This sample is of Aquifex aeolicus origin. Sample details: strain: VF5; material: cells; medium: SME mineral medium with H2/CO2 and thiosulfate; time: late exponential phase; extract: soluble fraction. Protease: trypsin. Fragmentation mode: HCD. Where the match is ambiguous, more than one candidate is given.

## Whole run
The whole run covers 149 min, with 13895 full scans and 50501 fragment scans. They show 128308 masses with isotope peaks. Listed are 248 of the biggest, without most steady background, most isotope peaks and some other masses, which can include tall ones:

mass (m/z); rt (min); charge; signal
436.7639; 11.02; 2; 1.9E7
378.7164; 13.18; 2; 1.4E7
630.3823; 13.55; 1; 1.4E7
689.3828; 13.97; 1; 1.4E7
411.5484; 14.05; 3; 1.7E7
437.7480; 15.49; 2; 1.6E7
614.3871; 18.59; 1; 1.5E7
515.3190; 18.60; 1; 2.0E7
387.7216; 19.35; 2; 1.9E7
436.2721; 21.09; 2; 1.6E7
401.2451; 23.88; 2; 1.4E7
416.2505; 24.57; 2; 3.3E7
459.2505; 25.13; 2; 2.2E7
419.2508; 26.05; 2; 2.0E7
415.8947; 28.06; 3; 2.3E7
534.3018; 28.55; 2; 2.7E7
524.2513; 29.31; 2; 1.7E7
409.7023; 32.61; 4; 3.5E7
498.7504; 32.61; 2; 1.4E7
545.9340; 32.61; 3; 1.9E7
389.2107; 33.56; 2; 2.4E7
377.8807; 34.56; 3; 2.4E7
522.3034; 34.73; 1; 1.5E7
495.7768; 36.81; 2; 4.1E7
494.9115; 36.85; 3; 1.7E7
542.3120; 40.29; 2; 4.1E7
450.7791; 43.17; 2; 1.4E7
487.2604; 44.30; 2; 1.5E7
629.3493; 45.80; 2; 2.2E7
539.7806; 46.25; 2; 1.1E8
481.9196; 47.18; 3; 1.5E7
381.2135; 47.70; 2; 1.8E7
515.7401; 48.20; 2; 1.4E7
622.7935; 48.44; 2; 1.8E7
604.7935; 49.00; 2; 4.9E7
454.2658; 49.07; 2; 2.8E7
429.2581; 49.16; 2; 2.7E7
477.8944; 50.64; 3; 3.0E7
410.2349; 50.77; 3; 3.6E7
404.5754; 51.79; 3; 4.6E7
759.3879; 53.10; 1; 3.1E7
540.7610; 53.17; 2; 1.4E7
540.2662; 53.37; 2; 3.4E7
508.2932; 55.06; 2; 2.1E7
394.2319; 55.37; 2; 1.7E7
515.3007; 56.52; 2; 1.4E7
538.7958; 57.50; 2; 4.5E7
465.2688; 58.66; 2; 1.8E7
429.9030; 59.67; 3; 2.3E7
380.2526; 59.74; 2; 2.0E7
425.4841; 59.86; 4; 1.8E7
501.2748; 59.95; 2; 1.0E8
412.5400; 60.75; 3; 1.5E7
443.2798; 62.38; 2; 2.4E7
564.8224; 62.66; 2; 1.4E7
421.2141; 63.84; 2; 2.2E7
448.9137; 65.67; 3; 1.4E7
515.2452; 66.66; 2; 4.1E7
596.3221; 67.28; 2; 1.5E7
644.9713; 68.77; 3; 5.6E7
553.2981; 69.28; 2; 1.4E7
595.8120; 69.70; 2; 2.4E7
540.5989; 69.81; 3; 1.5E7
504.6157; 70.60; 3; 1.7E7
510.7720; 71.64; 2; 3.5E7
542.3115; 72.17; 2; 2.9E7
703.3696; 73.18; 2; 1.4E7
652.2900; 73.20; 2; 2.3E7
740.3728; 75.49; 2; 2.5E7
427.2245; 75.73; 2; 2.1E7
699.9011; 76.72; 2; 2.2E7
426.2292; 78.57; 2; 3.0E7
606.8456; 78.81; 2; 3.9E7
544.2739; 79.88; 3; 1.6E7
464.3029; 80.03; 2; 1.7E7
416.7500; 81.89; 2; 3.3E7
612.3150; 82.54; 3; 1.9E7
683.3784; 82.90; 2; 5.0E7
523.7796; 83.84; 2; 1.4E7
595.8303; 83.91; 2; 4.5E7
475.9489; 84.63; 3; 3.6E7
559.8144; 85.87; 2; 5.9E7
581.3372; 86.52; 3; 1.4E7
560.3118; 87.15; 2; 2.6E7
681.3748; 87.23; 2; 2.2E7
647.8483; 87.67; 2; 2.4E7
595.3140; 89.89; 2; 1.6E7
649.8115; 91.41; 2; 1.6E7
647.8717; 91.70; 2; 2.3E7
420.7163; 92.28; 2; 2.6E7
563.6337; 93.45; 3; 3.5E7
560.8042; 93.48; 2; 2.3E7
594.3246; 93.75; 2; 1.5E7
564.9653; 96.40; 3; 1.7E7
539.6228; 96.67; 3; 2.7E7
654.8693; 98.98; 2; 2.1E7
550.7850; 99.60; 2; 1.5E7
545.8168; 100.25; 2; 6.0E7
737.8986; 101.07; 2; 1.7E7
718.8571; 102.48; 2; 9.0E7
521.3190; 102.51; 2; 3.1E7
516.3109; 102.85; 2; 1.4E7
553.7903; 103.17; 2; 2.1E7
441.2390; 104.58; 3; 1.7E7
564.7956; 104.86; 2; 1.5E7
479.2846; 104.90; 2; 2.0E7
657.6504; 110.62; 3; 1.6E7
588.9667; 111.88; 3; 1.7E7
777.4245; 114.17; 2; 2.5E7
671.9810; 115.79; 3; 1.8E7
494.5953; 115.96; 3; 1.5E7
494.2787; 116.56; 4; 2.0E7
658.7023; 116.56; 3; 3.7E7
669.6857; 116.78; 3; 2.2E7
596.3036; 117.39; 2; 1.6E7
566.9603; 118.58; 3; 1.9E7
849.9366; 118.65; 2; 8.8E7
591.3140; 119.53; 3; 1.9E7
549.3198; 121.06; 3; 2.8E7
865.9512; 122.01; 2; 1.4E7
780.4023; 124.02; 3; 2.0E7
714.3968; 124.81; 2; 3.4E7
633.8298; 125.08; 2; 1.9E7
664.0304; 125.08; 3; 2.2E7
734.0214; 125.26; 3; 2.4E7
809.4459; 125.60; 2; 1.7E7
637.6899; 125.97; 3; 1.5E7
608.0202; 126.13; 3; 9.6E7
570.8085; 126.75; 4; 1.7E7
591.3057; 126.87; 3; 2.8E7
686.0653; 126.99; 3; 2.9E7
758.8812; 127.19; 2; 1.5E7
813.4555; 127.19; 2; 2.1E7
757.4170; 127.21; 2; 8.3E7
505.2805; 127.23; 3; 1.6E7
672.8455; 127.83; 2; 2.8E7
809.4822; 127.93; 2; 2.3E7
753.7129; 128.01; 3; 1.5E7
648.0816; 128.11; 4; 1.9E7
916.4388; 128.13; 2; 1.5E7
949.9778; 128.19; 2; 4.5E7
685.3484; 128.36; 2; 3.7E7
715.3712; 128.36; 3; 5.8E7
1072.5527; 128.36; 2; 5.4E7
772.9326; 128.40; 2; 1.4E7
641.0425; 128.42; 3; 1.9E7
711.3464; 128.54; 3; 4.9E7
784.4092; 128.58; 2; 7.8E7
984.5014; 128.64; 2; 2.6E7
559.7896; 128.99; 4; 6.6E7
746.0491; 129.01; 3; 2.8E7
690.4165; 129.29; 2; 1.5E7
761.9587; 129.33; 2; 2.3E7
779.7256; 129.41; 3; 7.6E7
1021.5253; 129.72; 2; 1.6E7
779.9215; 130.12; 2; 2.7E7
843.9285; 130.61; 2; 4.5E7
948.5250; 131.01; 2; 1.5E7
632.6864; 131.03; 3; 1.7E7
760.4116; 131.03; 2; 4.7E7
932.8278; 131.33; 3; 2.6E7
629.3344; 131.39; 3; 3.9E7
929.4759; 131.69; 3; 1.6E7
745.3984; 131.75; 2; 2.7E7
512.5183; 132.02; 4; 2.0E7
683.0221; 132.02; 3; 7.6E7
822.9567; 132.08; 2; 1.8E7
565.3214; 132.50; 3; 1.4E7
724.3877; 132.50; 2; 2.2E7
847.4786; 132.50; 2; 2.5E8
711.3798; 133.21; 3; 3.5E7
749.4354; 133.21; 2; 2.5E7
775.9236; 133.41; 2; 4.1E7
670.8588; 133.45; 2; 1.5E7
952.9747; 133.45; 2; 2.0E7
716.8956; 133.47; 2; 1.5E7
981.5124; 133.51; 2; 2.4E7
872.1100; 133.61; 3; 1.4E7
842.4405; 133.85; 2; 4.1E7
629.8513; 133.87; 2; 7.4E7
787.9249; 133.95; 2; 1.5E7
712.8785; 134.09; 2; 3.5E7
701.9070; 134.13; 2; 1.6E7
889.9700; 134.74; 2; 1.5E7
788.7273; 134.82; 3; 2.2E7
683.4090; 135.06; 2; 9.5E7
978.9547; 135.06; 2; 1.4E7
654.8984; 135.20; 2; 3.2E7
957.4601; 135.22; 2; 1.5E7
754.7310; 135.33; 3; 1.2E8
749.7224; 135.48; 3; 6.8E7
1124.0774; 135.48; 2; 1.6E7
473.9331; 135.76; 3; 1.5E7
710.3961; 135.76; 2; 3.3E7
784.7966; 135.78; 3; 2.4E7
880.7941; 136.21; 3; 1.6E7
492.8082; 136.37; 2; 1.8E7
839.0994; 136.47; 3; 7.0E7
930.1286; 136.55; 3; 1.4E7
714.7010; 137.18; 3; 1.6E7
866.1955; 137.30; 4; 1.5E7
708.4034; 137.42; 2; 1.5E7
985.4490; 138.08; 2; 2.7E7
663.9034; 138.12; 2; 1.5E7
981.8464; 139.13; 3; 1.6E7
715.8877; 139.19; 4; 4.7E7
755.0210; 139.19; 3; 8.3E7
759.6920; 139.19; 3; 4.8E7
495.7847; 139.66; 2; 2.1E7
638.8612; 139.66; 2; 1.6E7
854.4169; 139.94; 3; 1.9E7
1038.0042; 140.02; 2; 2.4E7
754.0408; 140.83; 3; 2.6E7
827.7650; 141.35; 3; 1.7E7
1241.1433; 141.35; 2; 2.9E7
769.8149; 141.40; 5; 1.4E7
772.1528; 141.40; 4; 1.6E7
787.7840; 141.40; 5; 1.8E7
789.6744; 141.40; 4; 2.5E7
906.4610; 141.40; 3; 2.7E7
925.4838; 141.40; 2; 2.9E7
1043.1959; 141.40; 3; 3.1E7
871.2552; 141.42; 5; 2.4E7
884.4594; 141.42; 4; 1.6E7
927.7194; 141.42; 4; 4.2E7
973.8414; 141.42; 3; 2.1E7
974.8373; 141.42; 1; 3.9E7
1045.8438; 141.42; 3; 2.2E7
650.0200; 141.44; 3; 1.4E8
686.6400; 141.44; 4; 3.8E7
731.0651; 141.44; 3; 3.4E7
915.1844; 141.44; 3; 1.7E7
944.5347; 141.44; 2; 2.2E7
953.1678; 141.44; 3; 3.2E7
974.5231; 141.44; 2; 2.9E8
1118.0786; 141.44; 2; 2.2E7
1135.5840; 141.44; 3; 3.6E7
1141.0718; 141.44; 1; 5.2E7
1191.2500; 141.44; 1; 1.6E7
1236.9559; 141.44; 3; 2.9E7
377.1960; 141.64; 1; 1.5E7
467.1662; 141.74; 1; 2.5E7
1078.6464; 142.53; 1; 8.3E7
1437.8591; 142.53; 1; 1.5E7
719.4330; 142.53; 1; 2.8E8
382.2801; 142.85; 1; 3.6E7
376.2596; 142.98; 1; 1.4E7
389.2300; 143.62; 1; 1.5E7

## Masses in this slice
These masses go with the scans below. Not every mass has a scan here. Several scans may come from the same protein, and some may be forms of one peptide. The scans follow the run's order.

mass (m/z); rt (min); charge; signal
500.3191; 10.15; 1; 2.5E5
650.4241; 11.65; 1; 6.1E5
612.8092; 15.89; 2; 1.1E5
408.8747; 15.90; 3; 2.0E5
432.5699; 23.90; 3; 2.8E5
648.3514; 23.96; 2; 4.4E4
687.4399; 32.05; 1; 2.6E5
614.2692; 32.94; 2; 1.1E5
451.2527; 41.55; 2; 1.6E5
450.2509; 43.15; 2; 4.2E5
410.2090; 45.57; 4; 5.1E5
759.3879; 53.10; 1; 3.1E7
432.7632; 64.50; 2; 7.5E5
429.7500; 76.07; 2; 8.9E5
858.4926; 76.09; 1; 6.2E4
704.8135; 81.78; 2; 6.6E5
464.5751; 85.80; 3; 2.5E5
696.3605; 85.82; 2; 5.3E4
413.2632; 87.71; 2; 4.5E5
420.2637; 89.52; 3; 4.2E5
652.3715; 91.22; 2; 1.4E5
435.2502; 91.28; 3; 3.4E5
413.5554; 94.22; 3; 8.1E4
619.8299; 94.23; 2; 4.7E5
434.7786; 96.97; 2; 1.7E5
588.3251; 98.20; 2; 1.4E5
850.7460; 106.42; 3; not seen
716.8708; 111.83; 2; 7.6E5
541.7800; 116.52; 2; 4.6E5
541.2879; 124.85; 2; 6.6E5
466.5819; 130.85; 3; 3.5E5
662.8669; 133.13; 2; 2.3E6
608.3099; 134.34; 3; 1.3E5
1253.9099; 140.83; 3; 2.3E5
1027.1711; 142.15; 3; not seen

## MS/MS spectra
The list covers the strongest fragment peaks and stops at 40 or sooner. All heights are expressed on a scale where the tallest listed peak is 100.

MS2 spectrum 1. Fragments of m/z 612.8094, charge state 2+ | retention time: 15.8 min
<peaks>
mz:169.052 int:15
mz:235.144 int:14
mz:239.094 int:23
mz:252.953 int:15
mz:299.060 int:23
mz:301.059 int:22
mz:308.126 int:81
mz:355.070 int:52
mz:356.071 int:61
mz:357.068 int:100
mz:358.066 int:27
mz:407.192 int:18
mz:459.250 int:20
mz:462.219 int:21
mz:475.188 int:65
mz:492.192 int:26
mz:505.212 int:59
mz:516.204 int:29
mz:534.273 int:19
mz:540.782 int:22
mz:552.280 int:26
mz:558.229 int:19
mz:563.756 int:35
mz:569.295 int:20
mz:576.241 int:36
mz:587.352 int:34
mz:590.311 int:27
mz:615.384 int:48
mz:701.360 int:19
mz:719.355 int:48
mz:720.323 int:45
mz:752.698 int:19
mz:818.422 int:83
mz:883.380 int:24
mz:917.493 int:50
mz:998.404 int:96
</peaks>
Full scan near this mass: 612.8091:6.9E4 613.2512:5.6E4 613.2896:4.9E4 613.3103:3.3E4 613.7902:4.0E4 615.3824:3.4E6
Putative peptide: SGYVVEKEGEK 99%
From: Uncharacterized protein aq_243 (aq_243, O66606)
Matched peaks: 308.126 (b3), 407.192 (b4), 459.250 (y8²⁺), 462.219 (y4), 540.782 (y9²⁺), 569.295 (y10²⁺), 590.311 (y5), 719.355 (y6), 818.422 (y7), 917.493 (y8)

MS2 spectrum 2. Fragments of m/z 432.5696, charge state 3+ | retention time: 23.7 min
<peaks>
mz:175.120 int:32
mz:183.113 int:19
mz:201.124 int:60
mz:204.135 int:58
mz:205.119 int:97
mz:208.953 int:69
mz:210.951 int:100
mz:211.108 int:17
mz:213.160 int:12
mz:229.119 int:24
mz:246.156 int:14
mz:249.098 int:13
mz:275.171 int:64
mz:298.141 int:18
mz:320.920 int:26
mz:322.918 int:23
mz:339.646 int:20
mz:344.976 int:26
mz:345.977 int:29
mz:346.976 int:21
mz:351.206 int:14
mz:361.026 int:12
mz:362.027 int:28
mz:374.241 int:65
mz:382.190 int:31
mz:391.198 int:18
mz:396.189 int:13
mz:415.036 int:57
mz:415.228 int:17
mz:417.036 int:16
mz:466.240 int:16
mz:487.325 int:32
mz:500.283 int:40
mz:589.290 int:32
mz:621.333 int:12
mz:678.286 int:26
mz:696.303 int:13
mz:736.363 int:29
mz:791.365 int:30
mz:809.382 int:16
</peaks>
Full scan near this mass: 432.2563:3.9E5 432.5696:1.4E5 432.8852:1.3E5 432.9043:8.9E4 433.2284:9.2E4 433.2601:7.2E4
Putative peptide: EHKEGDIIVAGK 90%
From: 3-isopropylmalate dehydratase small subunit (leuD, O67399)
Matched peaks: 204.135 (y2), 249.098 (b2-H2O), 275.171 (y3), 339.646 (b6-H2O²⁺), 374.241 (y4), 396.189 (b7-H2O²⁺), 487.325 (y5), 678.286 (b6-H2O), 696.303 (b6), 791.365 (b7-H2O), 809.382 (b7)

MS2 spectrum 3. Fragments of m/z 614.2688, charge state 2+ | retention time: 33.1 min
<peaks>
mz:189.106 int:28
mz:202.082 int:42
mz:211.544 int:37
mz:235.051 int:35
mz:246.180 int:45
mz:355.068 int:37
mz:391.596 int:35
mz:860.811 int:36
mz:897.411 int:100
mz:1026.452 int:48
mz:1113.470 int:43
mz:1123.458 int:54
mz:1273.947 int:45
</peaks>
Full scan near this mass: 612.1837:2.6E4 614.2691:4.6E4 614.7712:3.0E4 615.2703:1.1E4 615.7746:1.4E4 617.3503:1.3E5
Putative peptide: NSENC[Carbamidomethyl]DYVVK 90%
From: Uncharacterized protein aq_243 (aq_243, O66606)
Matched peaks: 202.082 (b2), 246.180 (y2), 897.411 (y7), 1026.452 (y8)

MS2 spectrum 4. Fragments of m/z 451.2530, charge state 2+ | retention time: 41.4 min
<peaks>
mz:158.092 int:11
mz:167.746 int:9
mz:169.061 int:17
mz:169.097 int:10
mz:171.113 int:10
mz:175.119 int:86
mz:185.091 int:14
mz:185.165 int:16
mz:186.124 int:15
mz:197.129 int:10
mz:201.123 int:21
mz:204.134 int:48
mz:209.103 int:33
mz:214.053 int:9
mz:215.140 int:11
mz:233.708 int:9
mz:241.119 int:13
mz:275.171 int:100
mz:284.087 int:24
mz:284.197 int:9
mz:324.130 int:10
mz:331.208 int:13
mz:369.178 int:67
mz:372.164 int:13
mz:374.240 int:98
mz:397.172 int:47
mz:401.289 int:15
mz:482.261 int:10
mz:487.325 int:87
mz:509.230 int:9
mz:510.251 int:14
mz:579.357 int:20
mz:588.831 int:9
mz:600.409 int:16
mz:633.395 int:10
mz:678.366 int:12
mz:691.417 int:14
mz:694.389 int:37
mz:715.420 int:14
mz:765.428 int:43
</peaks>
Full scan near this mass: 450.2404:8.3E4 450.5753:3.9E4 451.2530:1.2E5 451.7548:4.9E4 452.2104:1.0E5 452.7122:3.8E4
Relative to scan 2, the neutral mass is about 394.20 Da lighter. Shared peaks include that scan's y2, y3, y4 and y5.
Putative peptide: EGDIIVAGK 99%
From: 3-isopropylmalate dehydratase small subunit (leuD, O67399)
Matched peaks: 169.061 (b2-H2O), 171.113 (int VA), 186.124 (y2-H2O), 204.134 (y2), 275.171 (y3), 284.087 (b3-H2O), 284.197 (int IVA), 374.240 (y4), 397.172 (b4-H2O), 487.325 (y5), 510.251 (b5-H2O), 600.409 (y6)

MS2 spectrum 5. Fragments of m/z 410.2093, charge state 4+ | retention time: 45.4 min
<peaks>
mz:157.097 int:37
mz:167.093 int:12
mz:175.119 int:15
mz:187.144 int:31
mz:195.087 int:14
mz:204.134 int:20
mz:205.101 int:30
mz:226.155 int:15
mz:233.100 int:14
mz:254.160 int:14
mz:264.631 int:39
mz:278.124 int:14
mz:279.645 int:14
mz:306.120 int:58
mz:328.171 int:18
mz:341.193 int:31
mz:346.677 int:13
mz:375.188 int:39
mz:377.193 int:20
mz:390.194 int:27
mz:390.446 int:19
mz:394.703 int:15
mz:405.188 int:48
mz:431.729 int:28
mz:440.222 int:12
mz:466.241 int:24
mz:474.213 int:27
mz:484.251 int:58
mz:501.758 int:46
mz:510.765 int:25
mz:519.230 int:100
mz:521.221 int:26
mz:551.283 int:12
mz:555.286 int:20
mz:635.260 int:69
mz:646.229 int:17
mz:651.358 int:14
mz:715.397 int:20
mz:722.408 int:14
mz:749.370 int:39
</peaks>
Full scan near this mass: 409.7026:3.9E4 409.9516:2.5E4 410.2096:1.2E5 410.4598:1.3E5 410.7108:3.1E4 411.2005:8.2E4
Putative peptide: unknown

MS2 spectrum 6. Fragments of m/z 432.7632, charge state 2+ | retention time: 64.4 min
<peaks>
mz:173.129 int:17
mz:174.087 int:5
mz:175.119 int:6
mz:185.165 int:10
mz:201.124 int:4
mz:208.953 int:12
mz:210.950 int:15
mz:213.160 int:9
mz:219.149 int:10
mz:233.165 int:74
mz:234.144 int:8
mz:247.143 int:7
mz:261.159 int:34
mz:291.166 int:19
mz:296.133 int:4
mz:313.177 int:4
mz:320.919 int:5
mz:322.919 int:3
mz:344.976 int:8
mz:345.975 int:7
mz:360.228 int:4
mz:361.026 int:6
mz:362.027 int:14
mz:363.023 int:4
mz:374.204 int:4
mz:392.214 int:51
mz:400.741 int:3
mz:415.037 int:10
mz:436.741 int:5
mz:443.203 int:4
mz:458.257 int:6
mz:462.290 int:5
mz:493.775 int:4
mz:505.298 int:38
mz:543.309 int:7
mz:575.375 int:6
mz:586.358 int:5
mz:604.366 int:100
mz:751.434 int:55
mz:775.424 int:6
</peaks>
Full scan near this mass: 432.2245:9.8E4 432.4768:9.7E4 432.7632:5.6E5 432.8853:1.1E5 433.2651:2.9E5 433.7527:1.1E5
Putative peptide: IFVITGSK 99%
From: Uncharacterized protein aq_243 (aq_243, O66606)
Matched peaks: 185.165 (int VI-CO), 213.160 (int VI), 219.149 (int FV-CO), 233.165 (a2), 234.144 (y2), 247.143 (int FV), 261.159 (b2), 291.166 (y3), 360.228 (b3), 374.204 (y4-H2O), 392.214 (y4), 505.298 (y5), 586.358 (y6-H2O), 604.366 (y6), 751.434 (y7)

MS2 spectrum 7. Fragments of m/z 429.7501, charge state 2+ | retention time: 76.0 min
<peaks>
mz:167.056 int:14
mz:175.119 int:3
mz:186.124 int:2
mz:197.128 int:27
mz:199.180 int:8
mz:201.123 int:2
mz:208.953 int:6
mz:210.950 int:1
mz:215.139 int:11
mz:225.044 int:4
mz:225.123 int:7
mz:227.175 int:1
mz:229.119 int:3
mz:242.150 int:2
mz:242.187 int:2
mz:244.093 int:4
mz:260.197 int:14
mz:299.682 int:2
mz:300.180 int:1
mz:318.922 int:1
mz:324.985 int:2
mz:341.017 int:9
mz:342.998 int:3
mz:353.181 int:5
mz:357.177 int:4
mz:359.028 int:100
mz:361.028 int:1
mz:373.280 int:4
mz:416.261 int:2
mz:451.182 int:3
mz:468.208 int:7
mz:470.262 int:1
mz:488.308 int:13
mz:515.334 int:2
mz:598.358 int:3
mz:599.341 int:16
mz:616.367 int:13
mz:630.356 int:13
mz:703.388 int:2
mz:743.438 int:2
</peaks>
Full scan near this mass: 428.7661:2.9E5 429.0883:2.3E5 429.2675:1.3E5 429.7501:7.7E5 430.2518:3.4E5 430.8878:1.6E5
Putative peptide: ELQDILK 90%
From: 3-isopropylmalate dehydratase small subunit (leuD, O67399)
Matched peaks: 215.139 (a2), 225.123 (b2-H2O), 242.187 (y2-H2O), 260.197 (y2), 299.682 (y5-H2O²⁺), 353.181 (b3-H2O), 357.177 (int LQD), 373.280 (y3), 468.208 (b4-H2O), 470.262 (int LQDI), 488.308 (y4), 598.358 (y5-H2O), 599.341 (y5-NH3), 616.367 (y5)

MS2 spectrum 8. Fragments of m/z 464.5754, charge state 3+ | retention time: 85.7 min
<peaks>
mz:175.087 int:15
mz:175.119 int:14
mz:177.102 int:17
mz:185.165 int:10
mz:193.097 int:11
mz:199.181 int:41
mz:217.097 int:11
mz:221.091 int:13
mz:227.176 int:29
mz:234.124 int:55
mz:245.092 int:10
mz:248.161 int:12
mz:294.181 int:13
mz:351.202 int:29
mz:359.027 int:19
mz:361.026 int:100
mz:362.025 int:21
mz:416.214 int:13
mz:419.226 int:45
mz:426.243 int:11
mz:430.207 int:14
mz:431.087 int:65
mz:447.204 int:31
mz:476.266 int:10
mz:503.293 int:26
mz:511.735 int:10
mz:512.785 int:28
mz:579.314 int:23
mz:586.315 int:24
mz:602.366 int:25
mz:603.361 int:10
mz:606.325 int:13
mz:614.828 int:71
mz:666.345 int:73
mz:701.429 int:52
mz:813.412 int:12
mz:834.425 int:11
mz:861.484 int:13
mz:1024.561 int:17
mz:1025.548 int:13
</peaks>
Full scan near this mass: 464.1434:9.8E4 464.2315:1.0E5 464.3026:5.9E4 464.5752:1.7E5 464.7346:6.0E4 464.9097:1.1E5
Putative peptide: YGFYVRPNFTK 99%
From: Uncharacterized protein aq_243 (aq_243, O66606)
Matched peaks: 193.097 (a2), 221.091 (b2), 248.161 (y2), 512.785 (y8²⁺), 586.315 (y9²⁺), 606.325 (y5), 614.828 (y10²⁺), 861.484 (y7), 1024.561 (y8)

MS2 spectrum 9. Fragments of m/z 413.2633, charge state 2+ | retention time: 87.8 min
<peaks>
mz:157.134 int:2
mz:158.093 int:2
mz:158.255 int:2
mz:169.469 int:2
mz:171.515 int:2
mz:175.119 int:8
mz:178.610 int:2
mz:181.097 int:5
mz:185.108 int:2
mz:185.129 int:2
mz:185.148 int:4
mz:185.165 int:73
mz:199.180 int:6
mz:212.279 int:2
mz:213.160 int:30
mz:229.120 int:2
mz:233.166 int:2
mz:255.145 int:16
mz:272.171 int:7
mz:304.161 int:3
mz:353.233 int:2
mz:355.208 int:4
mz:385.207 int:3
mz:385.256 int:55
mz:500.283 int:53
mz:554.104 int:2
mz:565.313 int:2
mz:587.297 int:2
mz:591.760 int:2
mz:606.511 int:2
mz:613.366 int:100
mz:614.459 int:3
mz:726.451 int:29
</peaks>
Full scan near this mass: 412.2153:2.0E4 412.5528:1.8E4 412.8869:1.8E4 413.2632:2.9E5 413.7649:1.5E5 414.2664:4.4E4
Putative peptide: VLIDLPR 99%
From: Uncharacterized protein aq_243 (aq_243, O66606)
Matched peaks: 158.093 (y1-NH3), 175.119 (y1), 185.165 (a2), 213.160 (b2), 229.120 (int ID), 255.145 (y2-NH3), 272.171 (y2), 385.256 (y3), 500.283 (y4), 613.366 (y5), 726.451 (y6)

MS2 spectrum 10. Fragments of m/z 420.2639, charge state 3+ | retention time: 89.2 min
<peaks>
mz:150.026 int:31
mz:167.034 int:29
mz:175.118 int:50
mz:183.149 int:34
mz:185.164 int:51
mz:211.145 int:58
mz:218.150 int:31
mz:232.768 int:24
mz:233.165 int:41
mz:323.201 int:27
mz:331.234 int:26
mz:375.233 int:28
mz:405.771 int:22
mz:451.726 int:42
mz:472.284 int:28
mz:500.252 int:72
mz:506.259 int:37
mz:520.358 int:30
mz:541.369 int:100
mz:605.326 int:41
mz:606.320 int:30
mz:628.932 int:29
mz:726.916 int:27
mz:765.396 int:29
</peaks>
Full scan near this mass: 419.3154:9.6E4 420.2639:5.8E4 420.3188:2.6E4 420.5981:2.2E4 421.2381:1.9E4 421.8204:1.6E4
Putative peptide: VYKDVLPLIAK 99%
From: Uncharacterized protein aq_243 (aq_243, O66606)
Matched peaks: 218.150 (y2), 331.234 (y3), 506.259 (b4), 541.369 (y5), 605.326 (b5)

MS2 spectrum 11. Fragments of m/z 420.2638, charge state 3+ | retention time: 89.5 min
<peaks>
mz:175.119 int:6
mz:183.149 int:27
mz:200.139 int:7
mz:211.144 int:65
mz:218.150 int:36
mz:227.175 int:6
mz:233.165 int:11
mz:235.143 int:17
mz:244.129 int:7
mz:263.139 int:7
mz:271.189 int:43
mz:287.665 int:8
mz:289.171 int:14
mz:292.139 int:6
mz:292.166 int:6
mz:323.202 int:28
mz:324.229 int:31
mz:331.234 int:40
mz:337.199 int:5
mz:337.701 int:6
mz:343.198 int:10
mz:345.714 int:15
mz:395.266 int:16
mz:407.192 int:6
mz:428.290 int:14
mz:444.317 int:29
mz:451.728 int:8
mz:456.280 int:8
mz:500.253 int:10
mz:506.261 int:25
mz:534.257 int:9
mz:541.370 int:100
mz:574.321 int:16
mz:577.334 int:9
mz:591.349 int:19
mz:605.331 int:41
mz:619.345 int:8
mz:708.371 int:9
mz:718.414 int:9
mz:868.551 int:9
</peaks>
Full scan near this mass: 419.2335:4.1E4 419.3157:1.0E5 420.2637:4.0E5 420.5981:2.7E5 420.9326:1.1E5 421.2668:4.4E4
Same precursor as scan 10 and at about the same time. Recurring here: scan 10's b4, b5, y2, y3 and y5.
Putative peptide: VYKDVLPLIAK 99%
From: Uncharacterized protein aq_243 (aq_243, O66606)
Matched peaks: 183.149 (int LP-CO), 200.139 (y2-H2O), 211.144 (int LP), 218.150 (y2), 227.175 (int LI), 235.143 (a2), 244.129 (int KD), 263.139 (b2), 271.189 (y5²⁺), 292.166 (int YK), 324.229 (int LPL), 331.234 (y3), 343.198 (int KDV), 395.266 (int PLIA), 407.192 (int YKD), 444.317 (y4), 456.280 (int KDVL), 506.261 (b4), 541.370 (y5), 577.334 (a5), 605.331 (b5), 718.414 (b6), 868.551 (y8)

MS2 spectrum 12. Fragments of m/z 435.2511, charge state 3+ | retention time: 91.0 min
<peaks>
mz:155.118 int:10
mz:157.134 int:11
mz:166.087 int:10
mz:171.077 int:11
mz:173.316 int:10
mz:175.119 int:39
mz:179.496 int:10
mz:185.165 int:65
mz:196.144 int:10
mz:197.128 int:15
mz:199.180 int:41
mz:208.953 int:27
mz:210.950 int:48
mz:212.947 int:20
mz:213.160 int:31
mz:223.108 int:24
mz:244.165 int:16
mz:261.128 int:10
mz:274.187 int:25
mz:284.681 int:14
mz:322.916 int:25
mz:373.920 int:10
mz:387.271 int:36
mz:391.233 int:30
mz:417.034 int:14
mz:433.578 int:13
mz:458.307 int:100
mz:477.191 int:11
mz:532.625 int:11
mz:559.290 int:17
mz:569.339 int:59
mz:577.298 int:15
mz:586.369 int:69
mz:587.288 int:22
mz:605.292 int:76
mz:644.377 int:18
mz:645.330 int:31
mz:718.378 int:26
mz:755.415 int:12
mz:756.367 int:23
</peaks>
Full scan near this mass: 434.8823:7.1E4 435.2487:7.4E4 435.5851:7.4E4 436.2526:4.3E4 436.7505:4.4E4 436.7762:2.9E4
Putative peptide: KFEEAIQAIVR 99%
From: Uncharacterized protein aq_243 (aq_243, O66606)
Matched peaks: 175.119 (y1), 185.165 (int IV-CO), 213.160 (int IV), 274.187 (y2), 387.271 (y3), 458.307 (y4), 569.339 (y5-NH3), 577.298 (a5), 586.369 (y5), 587.288 (b5-H2O), 605.292 (b5), 718.378 (b6)

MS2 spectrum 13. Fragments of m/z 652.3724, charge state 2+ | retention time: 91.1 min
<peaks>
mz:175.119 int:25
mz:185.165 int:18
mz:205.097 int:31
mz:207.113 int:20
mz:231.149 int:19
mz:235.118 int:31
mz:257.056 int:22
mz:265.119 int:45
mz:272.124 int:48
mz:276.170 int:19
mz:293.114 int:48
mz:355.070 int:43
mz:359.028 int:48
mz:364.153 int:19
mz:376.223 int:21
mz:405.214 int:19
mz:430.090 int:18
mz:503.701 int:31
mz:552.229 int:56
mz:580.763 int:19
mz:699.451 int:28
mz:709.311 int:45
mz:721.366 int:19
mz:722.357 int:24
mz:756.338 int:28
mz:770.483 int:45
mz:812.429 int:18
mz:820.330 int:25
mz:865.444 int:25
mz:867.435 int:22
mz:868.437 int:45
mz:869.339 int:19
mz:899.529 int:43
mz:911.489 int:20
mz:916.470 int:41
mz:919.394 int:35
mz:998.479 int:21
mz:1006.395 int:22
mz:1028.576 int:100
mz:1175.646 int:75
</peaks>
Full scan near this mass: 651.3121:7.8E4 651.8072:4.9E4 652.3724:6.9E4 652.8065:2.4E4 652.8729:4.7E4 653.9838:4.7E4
Putative peptide: KFEEAIQAIVR 99%
From: Uncharacterized protein aq_243 (aq_243, O66606)
Matched peaks: 175.119 (y1), 276.170 (b2), 405.214 (b3), 699.451 (y6), 770.483 (y7), 899.529 (y8), 1028.576 (y9), 1175.646 (y10)

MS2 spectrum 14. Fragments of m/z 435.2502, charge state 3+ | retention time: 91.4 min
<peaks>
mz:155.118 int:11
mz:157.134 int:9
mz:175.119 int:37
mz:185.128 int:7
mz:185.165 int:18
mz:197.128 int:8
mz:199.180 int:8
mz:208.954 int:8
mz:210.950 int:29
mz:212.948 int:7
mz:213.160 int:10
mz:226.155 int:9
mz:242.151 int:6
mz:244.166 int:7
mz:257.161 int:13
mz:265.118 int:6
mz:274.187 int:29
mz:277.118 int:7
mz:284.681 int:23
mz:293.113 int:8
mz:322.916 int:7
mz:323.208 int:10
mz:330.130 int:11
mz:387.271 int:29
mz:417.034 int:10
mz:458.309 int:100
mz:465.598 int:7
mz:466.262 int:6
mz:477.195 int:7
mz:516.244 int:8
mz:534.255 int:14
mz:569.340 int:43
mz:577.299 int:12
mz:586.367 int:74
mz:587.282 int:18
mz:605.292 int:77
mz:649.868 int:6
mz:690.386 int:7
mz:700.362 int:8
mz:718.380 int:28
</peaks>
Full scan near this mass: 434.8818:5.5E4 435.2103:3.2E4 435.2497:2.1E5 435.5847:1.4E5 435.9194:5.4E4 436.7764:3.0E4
Same precursor as scan 12 and at about the same time. The peaks in common include that scan's b5, b6, y1, y2, y3, y4 and y5.
Putative peptide: KFEEAIQAIVR 99%
From: Uncharacterized protein aq_243 (aq_243, O66606)
Matched peaks: 157.134 (int AI-CO), 175.119 (y1), 185.128 (int AI), 185.165 (int IV-CO), 213.160 (int IV), 242.151 (int IQ), 257.161 (y2-NH3), 274.187 (y2), 277.118 (int FE), 330.130 (int EEA), 387.271 (y3), 458.309 (y4), 477.195 (int FEEA), 516.244 (b4-H2O), 534.255 (b4), 569.340 (y5-NH3), 577.299 (a5), 586.367 (y5), 587.282 (b5-H2O), 605.292 (b5), 690.386 (a6), 700.362 (b6-H2O), 718.380 (b6)

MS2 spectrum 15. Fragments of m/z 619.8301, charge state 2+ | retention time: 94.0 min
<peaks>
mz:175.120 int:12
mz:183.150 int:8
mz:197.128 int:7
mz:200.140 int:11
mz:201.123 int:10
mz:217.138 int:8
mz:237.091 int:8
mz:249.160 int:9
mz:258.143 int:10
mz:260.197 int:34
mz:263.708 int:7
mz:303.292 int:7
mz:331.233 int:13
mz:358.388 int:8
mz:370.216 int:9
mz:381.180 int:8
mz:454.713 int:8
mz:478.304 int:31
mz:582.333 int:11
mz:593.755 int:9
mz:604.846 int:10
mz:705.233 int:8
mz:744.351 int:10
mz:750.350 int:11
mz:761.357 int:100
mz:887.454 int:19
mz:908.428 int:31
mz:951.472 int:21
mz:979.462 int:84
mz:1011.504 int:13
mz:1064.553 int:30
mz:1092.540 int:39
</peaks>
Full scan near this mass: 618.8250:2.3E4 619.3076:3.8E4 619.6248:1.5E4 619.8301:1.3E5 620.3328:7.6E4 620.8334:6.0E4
Putative peptide: RGGVFEDFALK 99%
From: Uncharacterized protein aq_243 (aq_243, O66606)
Matched peaks: 260.197 (y2), 331.233 (y3), 370.216 (b4), 381.180 (b7²⁺), 454.713 (b8²⁺), 478.304 (y4), 761.357 (b7), 908.428 (b8), 951.472 (y8-NH3), 979.462 (b9), 1064.553 (y10-H2O), 1092.540 (b10)

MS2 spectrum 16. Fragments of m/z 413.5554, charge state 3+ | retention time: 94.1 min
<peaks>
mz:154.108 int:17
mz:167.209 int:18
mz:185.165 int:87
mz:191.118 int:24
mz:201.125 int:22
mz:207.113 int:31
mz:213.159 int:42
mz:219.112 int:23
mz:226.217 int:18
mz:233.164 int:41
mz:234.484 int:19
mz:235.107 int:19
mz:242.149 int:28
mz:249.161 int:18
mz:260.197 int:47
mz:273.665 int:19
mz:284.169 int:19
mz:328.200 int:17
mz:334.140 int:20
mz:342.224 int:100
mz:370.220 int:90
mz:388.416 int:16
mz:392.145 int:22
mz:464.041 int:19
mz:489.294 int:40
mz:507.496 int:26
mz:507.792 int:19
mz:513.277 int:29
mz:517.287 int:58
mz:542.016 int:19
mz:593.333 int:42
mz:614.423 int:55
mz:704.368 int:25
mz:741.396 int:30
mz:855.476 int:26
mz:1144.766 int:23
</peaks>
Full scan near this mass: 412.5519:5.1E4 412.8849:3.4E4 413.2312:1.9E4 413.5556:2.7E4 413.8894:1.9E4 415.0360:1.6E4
Putative peptide: RGGVFEDFALK 99%
From: Uncharacterized protein aq_243 (aq_243, O66606)
Matched peaks: 260.197 (y2), 334.140 (int DFA), 342.224 (a4), 370.220 (b4), 392.145 (int FED), 489.294 (a5), 513.277 (y9²⁺), 517.287 (b5), 593.333 (y5), 704.368 (y6-H2O)

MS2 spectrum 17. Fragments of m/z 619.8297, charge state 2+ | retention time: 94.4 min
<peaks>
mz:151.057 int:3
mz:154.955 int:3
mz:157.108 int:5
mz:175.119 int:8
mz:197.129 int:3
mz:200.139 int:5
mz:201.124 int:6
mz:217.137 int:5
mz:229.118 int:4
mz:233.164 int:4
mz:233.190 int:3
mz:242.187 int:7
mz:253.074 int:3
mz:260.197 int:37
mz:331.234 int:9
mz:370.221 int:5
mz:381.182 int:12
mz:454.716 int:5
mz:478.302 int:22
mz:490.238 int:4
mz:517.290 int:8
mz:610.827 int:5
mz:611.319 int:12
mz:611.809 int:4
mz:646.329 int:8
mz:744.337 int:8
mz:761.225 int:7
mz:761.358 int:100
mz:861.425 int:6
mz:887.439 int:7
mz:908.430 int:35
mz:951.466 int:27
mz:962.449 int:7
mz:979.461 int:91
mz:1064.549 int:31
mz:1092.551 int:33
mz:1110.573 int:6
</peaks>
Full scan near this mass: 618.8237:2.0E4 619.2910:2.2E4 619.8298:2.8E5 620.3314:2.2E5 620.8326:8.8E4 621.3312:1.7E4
The same neutral mass as scan 16, in a different charge state and at about the same time. Recurring here: that scan's b4, b5 and y2.
Putative peptide: RGGVFEDFALK 99%
From: Uncharacterized protein aq_243 (aq_243, O66606)
Matched peaks: 242.187 (y2-H2O), 260.197 (y2), 331.234 (y3), 370.221 (b4), 381.182 (b7²⁺), 454.716 (b8²⁺), 478.302 (y4), 490.238 (b9²⁺), 517.290 (b5), 610.827 (parent-H2O²⁺), 611.319 (parent-NH3²⁺), 646.329 (b6), 744.337 (b7-NH3), 761.358 (b7), 908.430 (b8), 951.466 (a9), 962.449 (b9-NH3), 979.461 (b9), 1064.549 (y10-H2O), 1092.551 (b10)

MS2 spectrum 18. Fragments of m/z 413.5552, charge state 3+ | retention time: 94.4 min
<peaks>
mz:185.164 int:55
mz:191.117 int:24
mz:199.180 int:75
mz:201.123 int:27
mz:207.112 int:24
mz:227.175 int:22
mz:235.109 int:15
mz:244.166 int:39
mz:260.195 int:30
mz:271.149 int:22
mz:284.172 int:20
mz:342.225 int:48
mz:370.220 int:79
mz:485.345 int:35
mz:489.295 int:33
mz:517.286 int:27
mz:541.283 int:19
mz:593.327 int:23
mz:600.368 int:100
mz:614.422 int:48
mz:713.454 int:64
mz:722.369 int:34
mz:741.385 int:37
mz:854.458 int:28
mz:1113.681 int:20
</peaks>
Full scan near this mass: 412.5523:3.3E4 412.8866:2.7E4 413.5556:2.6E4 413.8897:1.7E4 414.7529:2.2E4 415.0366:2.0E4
Same precursor as scan 16 and at about the same time. The peaks in common include that scan's b4, b5, y2 and y5.
Putative peptide: RGGVFEDFALK 99%
From: Uncharacterized protein aq_243 (aq_243, O66606)
Matched peaks: 260.195 (y2), 271.149 (b3), 342.225 (a4), 370.220 (b4), 517.286 (b5), 593.327 (y5), 722.369 (y6)

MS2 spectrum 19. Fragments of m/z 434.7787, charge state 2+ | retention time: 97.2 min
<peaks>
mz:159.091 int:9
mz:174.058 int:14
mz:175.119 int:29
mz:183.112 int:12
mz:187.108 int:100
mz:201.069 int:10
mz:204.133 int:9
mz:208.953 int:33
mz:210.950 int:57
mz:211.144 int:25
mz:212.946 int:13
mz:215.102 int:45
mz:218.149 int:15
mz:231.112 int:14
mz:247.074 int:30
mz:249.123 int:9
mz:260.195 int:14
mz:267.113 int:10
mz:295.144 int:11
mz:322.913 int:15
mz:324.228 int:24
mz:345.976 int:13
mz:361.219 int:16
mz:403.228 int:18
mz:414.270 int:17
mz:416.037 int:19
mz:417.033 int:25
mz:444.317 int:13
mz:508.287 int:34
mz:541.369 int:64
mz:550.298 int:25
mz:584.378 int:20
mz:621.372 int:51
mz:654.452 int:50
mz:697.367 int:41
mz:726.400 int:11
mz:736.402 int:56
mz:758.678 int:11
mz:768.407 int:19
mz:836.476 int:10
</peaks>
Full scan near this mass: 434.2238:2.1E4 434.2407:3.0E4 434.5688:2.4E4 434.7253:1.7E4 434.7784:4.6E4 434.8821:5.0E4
Compared with scan 11, the neutral mass is about 390.23 Da lighter. Shared peaks include that scan's y2, y4 and y5. Moved by the same mass: scan 11's b5 to 215.102 (b2 here).
Putative peptide: DVLPLIAK 98%
From: Uncharacterized protein aq_243 (aq_243, O66606)
Matched peaks: 187.108 (a2), 215.102 (b2), 218.149 (y2), 324.228 (int LPL), 444.317 (y4), 541.369 (y5), 654.452 (y6)
Likely also present: VAFFLDR (2+), giving 175.119 (y1), 403.228 (y3), 550.298 (y4), 697.367 (y5), 768.407 (y6)

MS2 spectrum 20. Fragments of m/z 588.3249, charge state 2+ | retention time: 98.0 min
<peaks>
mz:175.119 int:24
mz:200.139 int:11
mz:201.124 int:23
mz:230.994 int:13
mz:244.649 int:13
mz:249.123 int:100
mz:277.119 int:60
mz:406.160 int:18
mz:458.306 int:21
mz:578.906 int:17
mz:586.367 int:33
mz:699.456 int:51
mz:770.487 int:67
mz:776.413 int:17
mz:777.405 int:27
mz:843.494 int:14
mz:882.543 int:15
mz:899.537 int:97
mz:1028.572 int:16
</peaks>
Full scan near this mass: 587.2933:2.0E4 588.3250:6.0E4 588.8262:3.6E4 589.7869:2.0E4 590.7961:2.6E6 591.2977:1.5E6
Against scan 14, the neutral mass is about 128.09 Da lighter. The peaks in common include scan 14's y1, y4 and y5. Moved by the same mass: scan 14's b4 to 406.160 (b3 here).
Putative peptide: FEEAIQAIVR 99%
From: Uncharacterized protein aq_243 (aq_243, O66606)
Matched peaks: 175.119 (y1), 249.123 (a2), 277.119 (b2), 406.160 (b3), 458.306 (y4), 586.367 (y5), 699.456 (y6), 770.487 (y7), 899.537 (y8), 1028.572 (y9)

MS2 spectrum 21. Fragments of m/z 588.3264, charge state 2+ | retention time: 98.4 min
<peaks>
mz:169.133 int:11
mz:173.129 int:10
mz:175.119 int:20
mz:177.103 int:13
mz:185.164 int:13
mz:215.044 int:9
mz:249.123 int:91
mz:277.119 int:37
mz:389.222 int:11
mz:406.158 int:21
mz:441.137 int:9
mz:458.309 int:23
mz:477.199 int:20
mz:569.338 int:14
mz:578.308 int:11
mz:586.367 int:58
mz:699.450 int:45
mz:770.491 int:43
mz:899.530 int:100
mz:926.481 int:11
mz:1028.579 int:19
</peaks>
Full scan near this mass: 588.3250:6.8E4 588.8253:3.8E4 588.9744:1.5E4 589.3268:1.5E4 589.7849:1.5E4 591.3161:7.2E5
Same precursor as scan 20 and at about the same time. Shared peaks include that scan's b3, y1, y4, y5, y6, y7, y8 and y9.
Putative peptide: FEEAIQAIVR 99%
From: Uncharacterized protein aq_243 (aq_243, O66606)
Matched peaks: 175.119 (y1), 249.123 (a2), 277.119 (b2), 406.158 (b3), 458.309 (y4), 477.199 (b4), 569.338 (y5-NH3), 586.367 (y5), 699.450 (y6), 770.491 (y7), 899.530 (y8), 1028.579 (y9)

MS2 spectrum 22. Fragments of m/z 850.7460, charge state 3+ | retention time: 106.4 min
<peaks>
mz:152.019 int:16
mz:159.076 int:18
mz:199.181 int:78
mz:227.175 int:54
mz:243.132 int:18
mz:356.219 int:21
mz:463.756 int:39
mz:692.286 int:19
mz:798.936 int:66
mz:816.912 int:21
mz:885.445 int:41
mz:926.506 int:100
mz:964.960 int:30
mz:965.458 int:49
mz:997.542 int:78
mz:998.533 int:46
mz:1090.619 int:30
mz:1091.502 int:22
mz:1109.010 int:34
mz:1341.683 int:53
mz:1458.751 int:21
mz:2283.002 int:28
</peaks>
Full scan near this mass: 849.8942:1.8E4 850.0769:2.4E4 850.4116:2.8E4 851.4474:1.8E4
Putative peptide: no peptide assigned

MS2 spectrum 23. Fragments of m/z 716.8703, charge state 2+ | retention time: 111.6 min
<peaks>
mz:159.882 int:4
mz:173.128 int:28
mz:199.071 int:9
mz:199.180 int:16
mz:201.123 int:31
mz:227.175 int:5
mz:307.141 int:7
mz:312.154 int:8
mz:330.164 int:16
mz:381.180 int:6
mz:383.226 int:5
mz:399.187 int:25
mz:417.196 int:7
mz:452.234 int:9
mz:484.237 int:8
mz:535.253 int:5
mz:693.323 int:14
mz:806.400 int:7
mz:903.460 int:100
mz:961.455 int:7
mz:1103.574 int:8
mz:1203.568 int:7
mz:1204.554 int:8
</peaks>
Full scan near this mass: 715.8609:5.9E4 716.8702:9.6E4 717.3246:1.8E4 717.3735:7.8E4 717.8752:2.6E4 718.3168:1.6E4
Putative peptide: SLESLPLSADIC[Carbamidomethyl]K 99%
From: Uncharacterized protein aq_243 (aq_243, O66606)
Matched peaks: 173.128 (a2), 201.123 (b2), 307.141 (y2), 312.154 (b3-H2O), 330.164 (b3), 399.187 (b4-H2O), 417.196 (b4), 452.234 (y8²⁺), 484.237 (int PLSAD), 535.253 (y4), 693.323 (y6), 806.400 (y7), 903.460 (y8), 1103.574 (y10)

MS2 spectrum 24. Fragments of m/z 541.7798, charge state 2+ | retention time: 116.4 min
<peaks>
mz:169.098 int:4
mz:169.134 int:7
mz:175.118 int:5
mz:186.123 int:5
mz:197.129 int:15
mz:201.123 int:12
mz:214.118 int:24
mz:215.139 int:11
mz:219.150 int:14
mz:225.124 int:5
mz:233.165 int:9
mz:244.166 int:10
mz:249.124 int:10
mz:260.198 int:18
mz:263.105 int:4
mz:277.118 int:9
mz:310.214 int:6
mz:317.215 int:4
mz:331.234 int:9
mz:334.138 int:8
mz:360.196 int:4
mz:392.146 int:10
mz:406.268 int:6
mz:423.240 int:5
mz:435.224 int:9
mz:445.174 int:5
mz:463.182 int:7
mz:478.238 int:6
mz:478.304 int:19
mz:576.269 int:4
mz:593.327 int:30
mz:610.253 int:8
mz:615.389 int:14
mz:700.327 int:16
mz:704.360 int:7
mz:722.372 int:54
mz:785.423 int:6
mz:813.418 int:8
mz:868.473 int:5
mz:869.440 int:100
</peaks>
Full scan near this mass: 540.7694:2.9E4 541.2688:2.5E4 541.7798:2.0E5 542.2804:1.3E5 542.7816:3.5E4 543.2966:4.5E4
Relative to scan 18, this peptide measures about 156.10 Da lighter. Shared peaks include scan 18's y2, y5 and y6. Moved by the same mass: that scan's b4 to 214.118 (b3 here).
Putative peptide: GGVFEDFALK 99%
From: Uncharacterized protein aq_243 (aq_243, O66606)
Matched peaks: 186.123 (a3), 214.118 (b3), 249.124 (int FE-CO), 260.198 (y2), 263.105 (int DF), 277.118 (int FE), 331.234 (y3), 334.138 (int DFA), 392.146 (int FED), 435.224 (y7²⁺), 463.182 (int EDFA), 478.304 (y4), 593.327 (y5), 704.360 (y6-H2O), 722.372 (y6), 869.440 (y7)

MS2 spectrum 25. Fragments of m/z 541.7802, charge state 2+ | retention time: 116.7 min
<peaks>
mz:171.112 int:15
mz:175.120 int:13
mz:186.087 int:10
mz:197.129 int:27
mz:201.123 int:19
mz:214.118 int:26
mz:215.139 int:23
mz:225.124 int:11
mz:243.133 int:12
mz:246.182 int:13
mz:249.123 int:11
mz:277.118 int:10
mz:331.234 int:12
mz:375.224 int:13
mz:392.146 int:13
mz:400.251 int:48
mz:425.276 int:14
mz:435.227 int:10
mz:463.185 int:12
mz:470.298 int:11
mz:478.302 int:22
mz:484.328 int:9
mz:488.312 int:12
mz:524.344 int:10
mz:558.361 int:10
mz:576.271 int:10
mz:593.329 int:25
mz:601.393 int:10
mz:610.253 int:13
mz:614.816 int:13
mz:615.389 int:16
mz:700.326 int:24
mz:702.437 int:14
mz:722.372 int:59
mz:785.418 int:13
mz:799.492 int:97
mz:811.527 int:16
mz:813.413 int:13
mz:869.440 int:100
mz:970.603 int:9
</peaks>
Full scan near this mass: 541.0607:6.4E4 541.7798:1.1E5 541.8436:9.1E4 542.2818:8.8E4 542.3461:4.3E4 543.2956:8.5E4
The same precursor as scan 24 and at about the same time. Shared peaks include that scan's b3, y3, y4, y5, y6, y7 and y7²⁺.
Putative peptide: GGVFEDFALK 99%
From: Uncharacterized protein aq_243 (aq_243, O66606)
Matched peaks: 214.118 (b3), 331.234 (y3), 392.146 (int FED), 435.227 (y7²⁺), 463.185 (int EDFA), 478.302 (y4), 593.329 (y5), 722.372 (y6), 869.440 (y7)
Likely also present: LGIPTILVEK (2+), giving 171.112 (b2), 375.224 (y3), 601.393 (y5), 702.437 (y6), 799.492 (y7)

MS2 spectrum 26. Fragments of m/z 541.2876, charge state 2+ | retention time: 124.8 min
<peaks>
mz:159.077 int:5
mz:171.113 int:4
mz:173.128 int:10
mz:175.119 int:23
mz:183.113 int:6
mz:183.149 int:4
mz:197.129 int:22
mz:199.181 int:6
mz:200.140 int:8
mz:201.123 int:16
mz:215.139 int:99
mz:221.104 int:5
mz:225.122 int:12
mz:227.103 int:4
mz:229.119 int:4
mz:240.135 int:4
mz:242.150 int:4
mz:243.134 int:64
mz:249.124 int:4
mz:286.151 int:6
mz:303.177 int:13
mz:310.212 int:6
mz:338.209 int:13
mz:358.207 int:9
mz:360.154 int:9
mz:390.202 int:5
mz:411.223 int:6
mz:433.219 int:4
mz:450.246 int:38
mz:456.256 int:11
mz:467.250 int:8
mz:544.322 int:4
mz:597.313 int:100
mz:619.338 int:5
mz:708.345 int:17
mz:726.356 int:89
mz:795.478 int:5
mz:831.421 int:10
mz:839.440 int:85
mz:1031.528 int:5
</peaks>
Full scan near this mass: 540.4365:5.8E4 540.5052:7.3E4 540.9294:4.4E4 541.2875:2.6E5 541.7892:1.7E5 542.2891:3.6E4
Putative peptide: ELLEFFQR 99%
From: Uncharacterized protein aq_243 (aq_243, O66606)
Matched peaks: 175.119 (y1), 215.139 (a2), 225.122 (b2-H2O), 243.134 (b2), 286.151 (y2-NH3), 303.177 (y2), 338.209 (b3-H2O), 390.202 (int LEF), 433.219 (y3-NH3), 450.246 (y3), 467.250 (b4-H2O), 597.313 (y4), 708.345 (y5-H2O), 726.356 (y5), 839.440 (y6)

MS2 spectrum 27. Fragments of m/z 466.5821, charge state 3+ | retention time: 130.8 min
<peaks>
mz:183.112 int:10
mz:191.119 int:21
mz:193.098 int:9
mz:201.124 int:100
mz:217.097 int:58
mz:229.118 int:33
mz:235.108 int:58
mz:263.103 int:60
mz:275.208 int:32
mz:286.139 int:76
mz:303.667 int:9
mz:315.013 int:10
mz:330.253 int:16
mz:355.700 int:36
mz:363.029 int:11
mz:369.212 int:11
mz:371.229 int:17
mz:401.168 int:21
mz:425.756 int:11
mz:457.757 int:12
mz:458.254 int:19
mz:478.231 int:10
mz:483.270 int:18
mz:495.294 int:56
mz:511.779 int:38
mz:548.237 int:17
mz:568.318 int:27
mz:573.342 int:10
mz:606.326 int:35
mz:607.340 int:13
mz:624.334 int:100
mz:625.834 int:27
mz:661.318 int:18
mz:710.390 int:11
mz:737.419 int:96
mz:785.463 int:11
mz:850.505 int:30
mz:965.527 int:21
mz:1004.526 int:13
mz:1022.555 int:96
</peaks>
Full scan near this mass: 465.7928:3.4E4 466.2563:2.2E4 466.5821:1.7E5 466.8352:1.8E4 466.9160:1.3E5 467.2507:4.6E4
Putative peptide: no peptide assigned

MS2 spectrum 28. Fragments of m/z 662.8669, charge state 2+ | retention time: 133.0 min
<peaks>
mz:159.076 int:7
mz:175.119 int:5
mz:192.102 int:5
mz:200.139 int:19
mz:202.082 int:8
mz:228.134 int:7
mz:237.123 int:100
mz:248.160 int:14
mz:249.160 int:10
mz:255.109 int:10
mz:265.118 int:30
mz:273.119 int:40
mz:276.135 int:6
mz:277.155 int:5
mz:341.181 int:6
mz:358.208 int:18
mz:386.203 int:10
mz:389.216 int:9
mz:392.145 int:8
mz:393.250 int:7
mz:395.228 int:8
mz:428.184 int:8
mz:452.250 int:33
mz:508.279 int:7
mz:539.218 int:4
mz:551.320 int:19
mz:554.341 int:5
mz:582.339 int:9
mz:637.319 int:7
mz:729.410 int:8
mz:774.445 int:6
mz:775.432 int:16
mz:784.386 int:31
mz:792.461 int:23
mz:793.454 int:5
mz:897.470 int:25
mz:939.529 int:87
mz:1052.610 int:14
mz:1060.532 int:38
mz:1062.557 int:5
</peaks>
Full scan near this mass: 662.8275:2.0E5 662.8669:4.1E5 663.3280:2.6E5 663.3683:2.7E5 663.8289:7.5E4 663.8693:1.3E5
Putative peptide: ASNIFQLVGFTK 99%
From: Uncharacterized protein aq_243 (aq_243, O66606)
Matched peaks: 159.076 (b2), 200.139 (int NI-CO), 202.082 (int SN), 228.134 (int NI), 248.160 (y2), 255.109 (b3-H2O), 273.119 (b3), 276.135 (int FQ), 358.208 (a4), 386.203 (b4), 389.216 (int IFQ), 395.228 (y3), 452.250 (y4), 551.320 (y5), 774.445 (y7-H2O), 775.432 (y7-NH3), 792.461 (y7), 939.529 (y8), 1052.610 (y9)

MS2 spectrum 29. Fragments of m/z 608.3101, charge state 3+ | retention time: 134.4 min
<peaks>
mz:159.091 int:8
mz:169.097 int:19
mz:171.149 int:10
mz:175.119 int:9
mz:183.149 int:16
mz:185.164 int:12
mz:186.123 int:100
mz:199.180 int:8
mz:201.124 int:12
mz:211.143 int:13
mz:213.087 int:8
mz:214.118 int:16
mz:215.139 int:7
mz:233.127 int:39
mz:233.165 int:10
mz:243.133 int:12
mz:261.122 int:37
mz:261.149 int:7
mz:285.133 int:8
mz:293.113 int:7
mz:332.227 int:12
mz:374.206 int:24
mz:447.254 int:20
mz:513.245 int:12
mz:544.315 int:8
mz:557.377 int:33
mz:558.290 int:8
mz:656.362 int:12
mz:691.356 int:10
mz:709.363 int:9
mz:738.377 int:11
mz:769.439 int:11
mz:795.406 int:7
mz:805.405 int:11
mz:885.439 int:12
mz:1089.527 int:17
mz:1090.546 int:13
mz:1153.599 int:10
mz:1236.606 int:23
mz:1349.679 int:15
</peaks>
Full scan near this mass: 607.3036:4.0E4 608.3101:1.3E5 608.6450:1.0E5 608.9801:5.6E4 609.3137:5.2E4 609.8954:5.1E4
Putative peptide: NVPYLFGFFYQN[Deamidated]GKK 99%
From: Uncharacterized protein aq_243 (aq_243, O66606)
Matched peaks: 186.123 (a2), 214.118 (b2), 332.227 (y3), 374.206 (int PYL), 447.254 (y4), 558.290 (y5-NH3), 738.377 (y6), 805.405 (y13²⁺), 885.439 (y7), 1089.527 (y9), 1236.606 (y10), 1349.679 (y11)

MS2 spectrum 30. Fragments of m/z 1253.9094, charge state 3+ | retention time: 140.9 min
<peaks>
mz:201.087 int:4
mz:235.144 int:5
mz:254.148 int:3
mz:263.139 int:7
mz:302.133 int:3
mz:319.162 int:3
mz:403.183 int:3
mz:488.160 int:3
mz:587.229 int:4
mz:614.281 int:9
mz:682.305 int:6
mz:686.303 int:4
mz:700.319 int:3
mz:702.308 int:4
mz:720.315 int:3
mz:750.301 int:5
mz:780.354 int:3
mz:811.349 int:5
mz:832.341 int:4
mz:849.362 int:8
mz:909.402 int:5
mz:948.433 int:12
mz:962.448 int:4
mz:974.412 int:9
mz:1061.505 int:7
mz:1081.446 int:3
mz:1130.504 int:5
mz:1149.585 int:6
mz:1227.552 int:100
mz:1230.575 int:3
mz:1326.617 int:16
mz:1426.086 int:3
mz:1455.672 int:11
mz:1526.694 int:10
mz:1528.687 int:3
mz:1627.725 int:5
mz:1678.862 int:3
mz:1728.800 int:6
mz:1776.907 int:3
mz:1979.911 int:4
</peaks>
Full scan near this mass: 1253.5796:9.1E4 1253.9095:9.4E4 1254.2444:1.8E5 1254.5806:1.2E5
Putative peptide: VYVNDEEVLTEDGFGLSYTTAEVPGVYEYAEGDK selected as M+1 90%
From: Uncharacterized protein aq_243 (aq_243, O66606)
Matched peaks: 201.087 (int AE), 235.144 (a2), 254.148 (int VPG), 263.139 (b2), 302.133 (y3-NH3), 319.162 (y3), 403.183 (int TTAE), 488.160 (int NDEE), 614.281 (y11²⁺), 682.305 (y6), 702.308 (b6-H2O), 720.315 (b6), 811.349 (y7), 832.341 (b7-NH3), 849.362 (b7), 948.433 (b8), 974.412 (y8), 1061.505 (b9), 1130.504 (y10), 1227.552 (y11), 1326.617 (y12), 1455.672 (y13), 1526.694 (y14), 1728.800 (y16)

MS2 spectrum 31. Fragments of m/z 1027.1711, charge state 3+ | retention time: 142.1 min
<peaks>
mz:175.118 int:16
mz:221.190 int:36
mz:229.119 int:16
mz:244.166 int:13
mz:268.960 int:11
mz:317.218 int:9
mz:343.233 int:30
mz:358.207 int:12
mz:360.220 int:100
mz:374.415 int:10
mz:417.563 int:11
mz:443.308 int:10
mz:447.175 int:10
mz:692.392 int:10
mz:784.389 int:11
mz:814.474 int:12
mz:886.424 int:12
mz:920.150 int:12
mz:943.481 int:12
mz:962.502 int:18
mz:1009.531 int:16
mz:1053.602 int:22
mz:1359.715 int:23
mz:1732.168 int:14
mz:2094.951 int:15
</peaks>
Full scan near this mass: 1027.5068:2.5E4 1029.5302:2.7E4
Putative peptide: unassigned

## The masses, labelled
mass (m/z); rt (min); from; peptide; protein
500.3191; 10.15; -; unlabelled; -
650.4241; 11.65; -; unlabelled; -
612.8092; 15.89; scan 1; SGYVVEKEGEK; aq_243
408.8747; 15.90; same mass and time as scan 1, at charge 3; SGYVVEKEGEK; aq_243
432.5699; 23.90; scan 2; EHKEGDIIVAGK; leuD
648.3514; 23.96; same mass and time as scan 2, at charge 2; EHKEGDIIVAGK; leuD
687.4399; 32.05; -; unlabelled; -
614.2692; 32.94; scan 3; NSENC[Carbamidomethyl]DYVVK; aq_243
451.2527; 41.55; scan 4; EGDIIVAGK; leuD
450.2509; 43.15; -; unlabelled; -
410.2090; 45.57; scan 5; unlabelled; -
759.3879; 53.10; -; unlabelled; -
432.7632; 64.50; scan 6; IFVITGSK; aq_243
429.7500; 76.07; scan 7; ELQDILK; leuD
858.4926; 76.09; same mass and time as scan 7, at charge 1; ELQDILK; leuD
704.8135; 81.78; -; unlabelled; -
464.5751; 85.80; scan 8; YGFYVRPNFTK; aq_243
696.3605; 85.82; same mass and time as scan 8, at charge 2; YGFYVRPNFTK; aq_243
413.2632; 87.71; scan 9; VLIDLPR; aq_243
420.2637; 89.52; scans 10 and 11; VYKDVLPLIAK; aq_243
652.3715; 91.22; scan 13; KFEEAIQAIVR; aq_243
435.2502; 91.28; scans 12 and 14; KFEEAIQAIVR; aq_243
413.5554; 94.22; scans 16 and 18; RGGVFEDFALK; aq_243
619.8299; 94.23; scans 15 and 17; RGGVFEDFALK; aq_243
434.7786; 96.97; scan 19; DVLPLIAK; aq_243
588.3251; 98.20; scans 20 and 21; FEEAIQAIVR; aq_243
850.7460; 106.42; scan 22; unlabelled; -
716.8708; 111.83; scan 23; SLESLPLSADIC[Carbamidomethyl]K; aq_243
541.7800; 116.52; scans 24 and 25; GGVFEDFALK; aq_243
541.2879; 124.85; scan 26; ELLEFFQR; aq_243
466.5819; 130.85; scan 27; unlabelled; -
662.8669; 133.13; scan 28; ASNIFQLVGFTK; aq_243
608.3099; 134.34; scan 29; NVPYLFGFFYQN[Deamidated]GKK; aq_243
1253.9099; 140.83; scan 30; VYVNDEEVLTEDGFGLSYTTAEVPGVYEYAEGDK selected as M+1; aq_243
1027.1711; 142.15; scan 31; unlabelled; -

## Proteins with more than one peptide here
- Scans 1, 3, 6, 8, 9, 10, 11, 12, 13, 14, 15, 16, 17, 18, 19, 20, 21, 23, 24, 25, 26, 28, 29 and 30: 16 peptides of Uncharacterized protein aq_243 (aq_243, O66606). These scans cover residues 22-47, 139-148, 176-186, 192-204, 285-299, 358-413, 416-427, 453-463 and 469-476 of its 495 residues.
- Scans 2, 4 and 7: 3 peptides of 3-isopropylmalate dehydratase small subunit (leuD, O67399). These scans cover residues 51-62 and 147-153 of its 168 residues.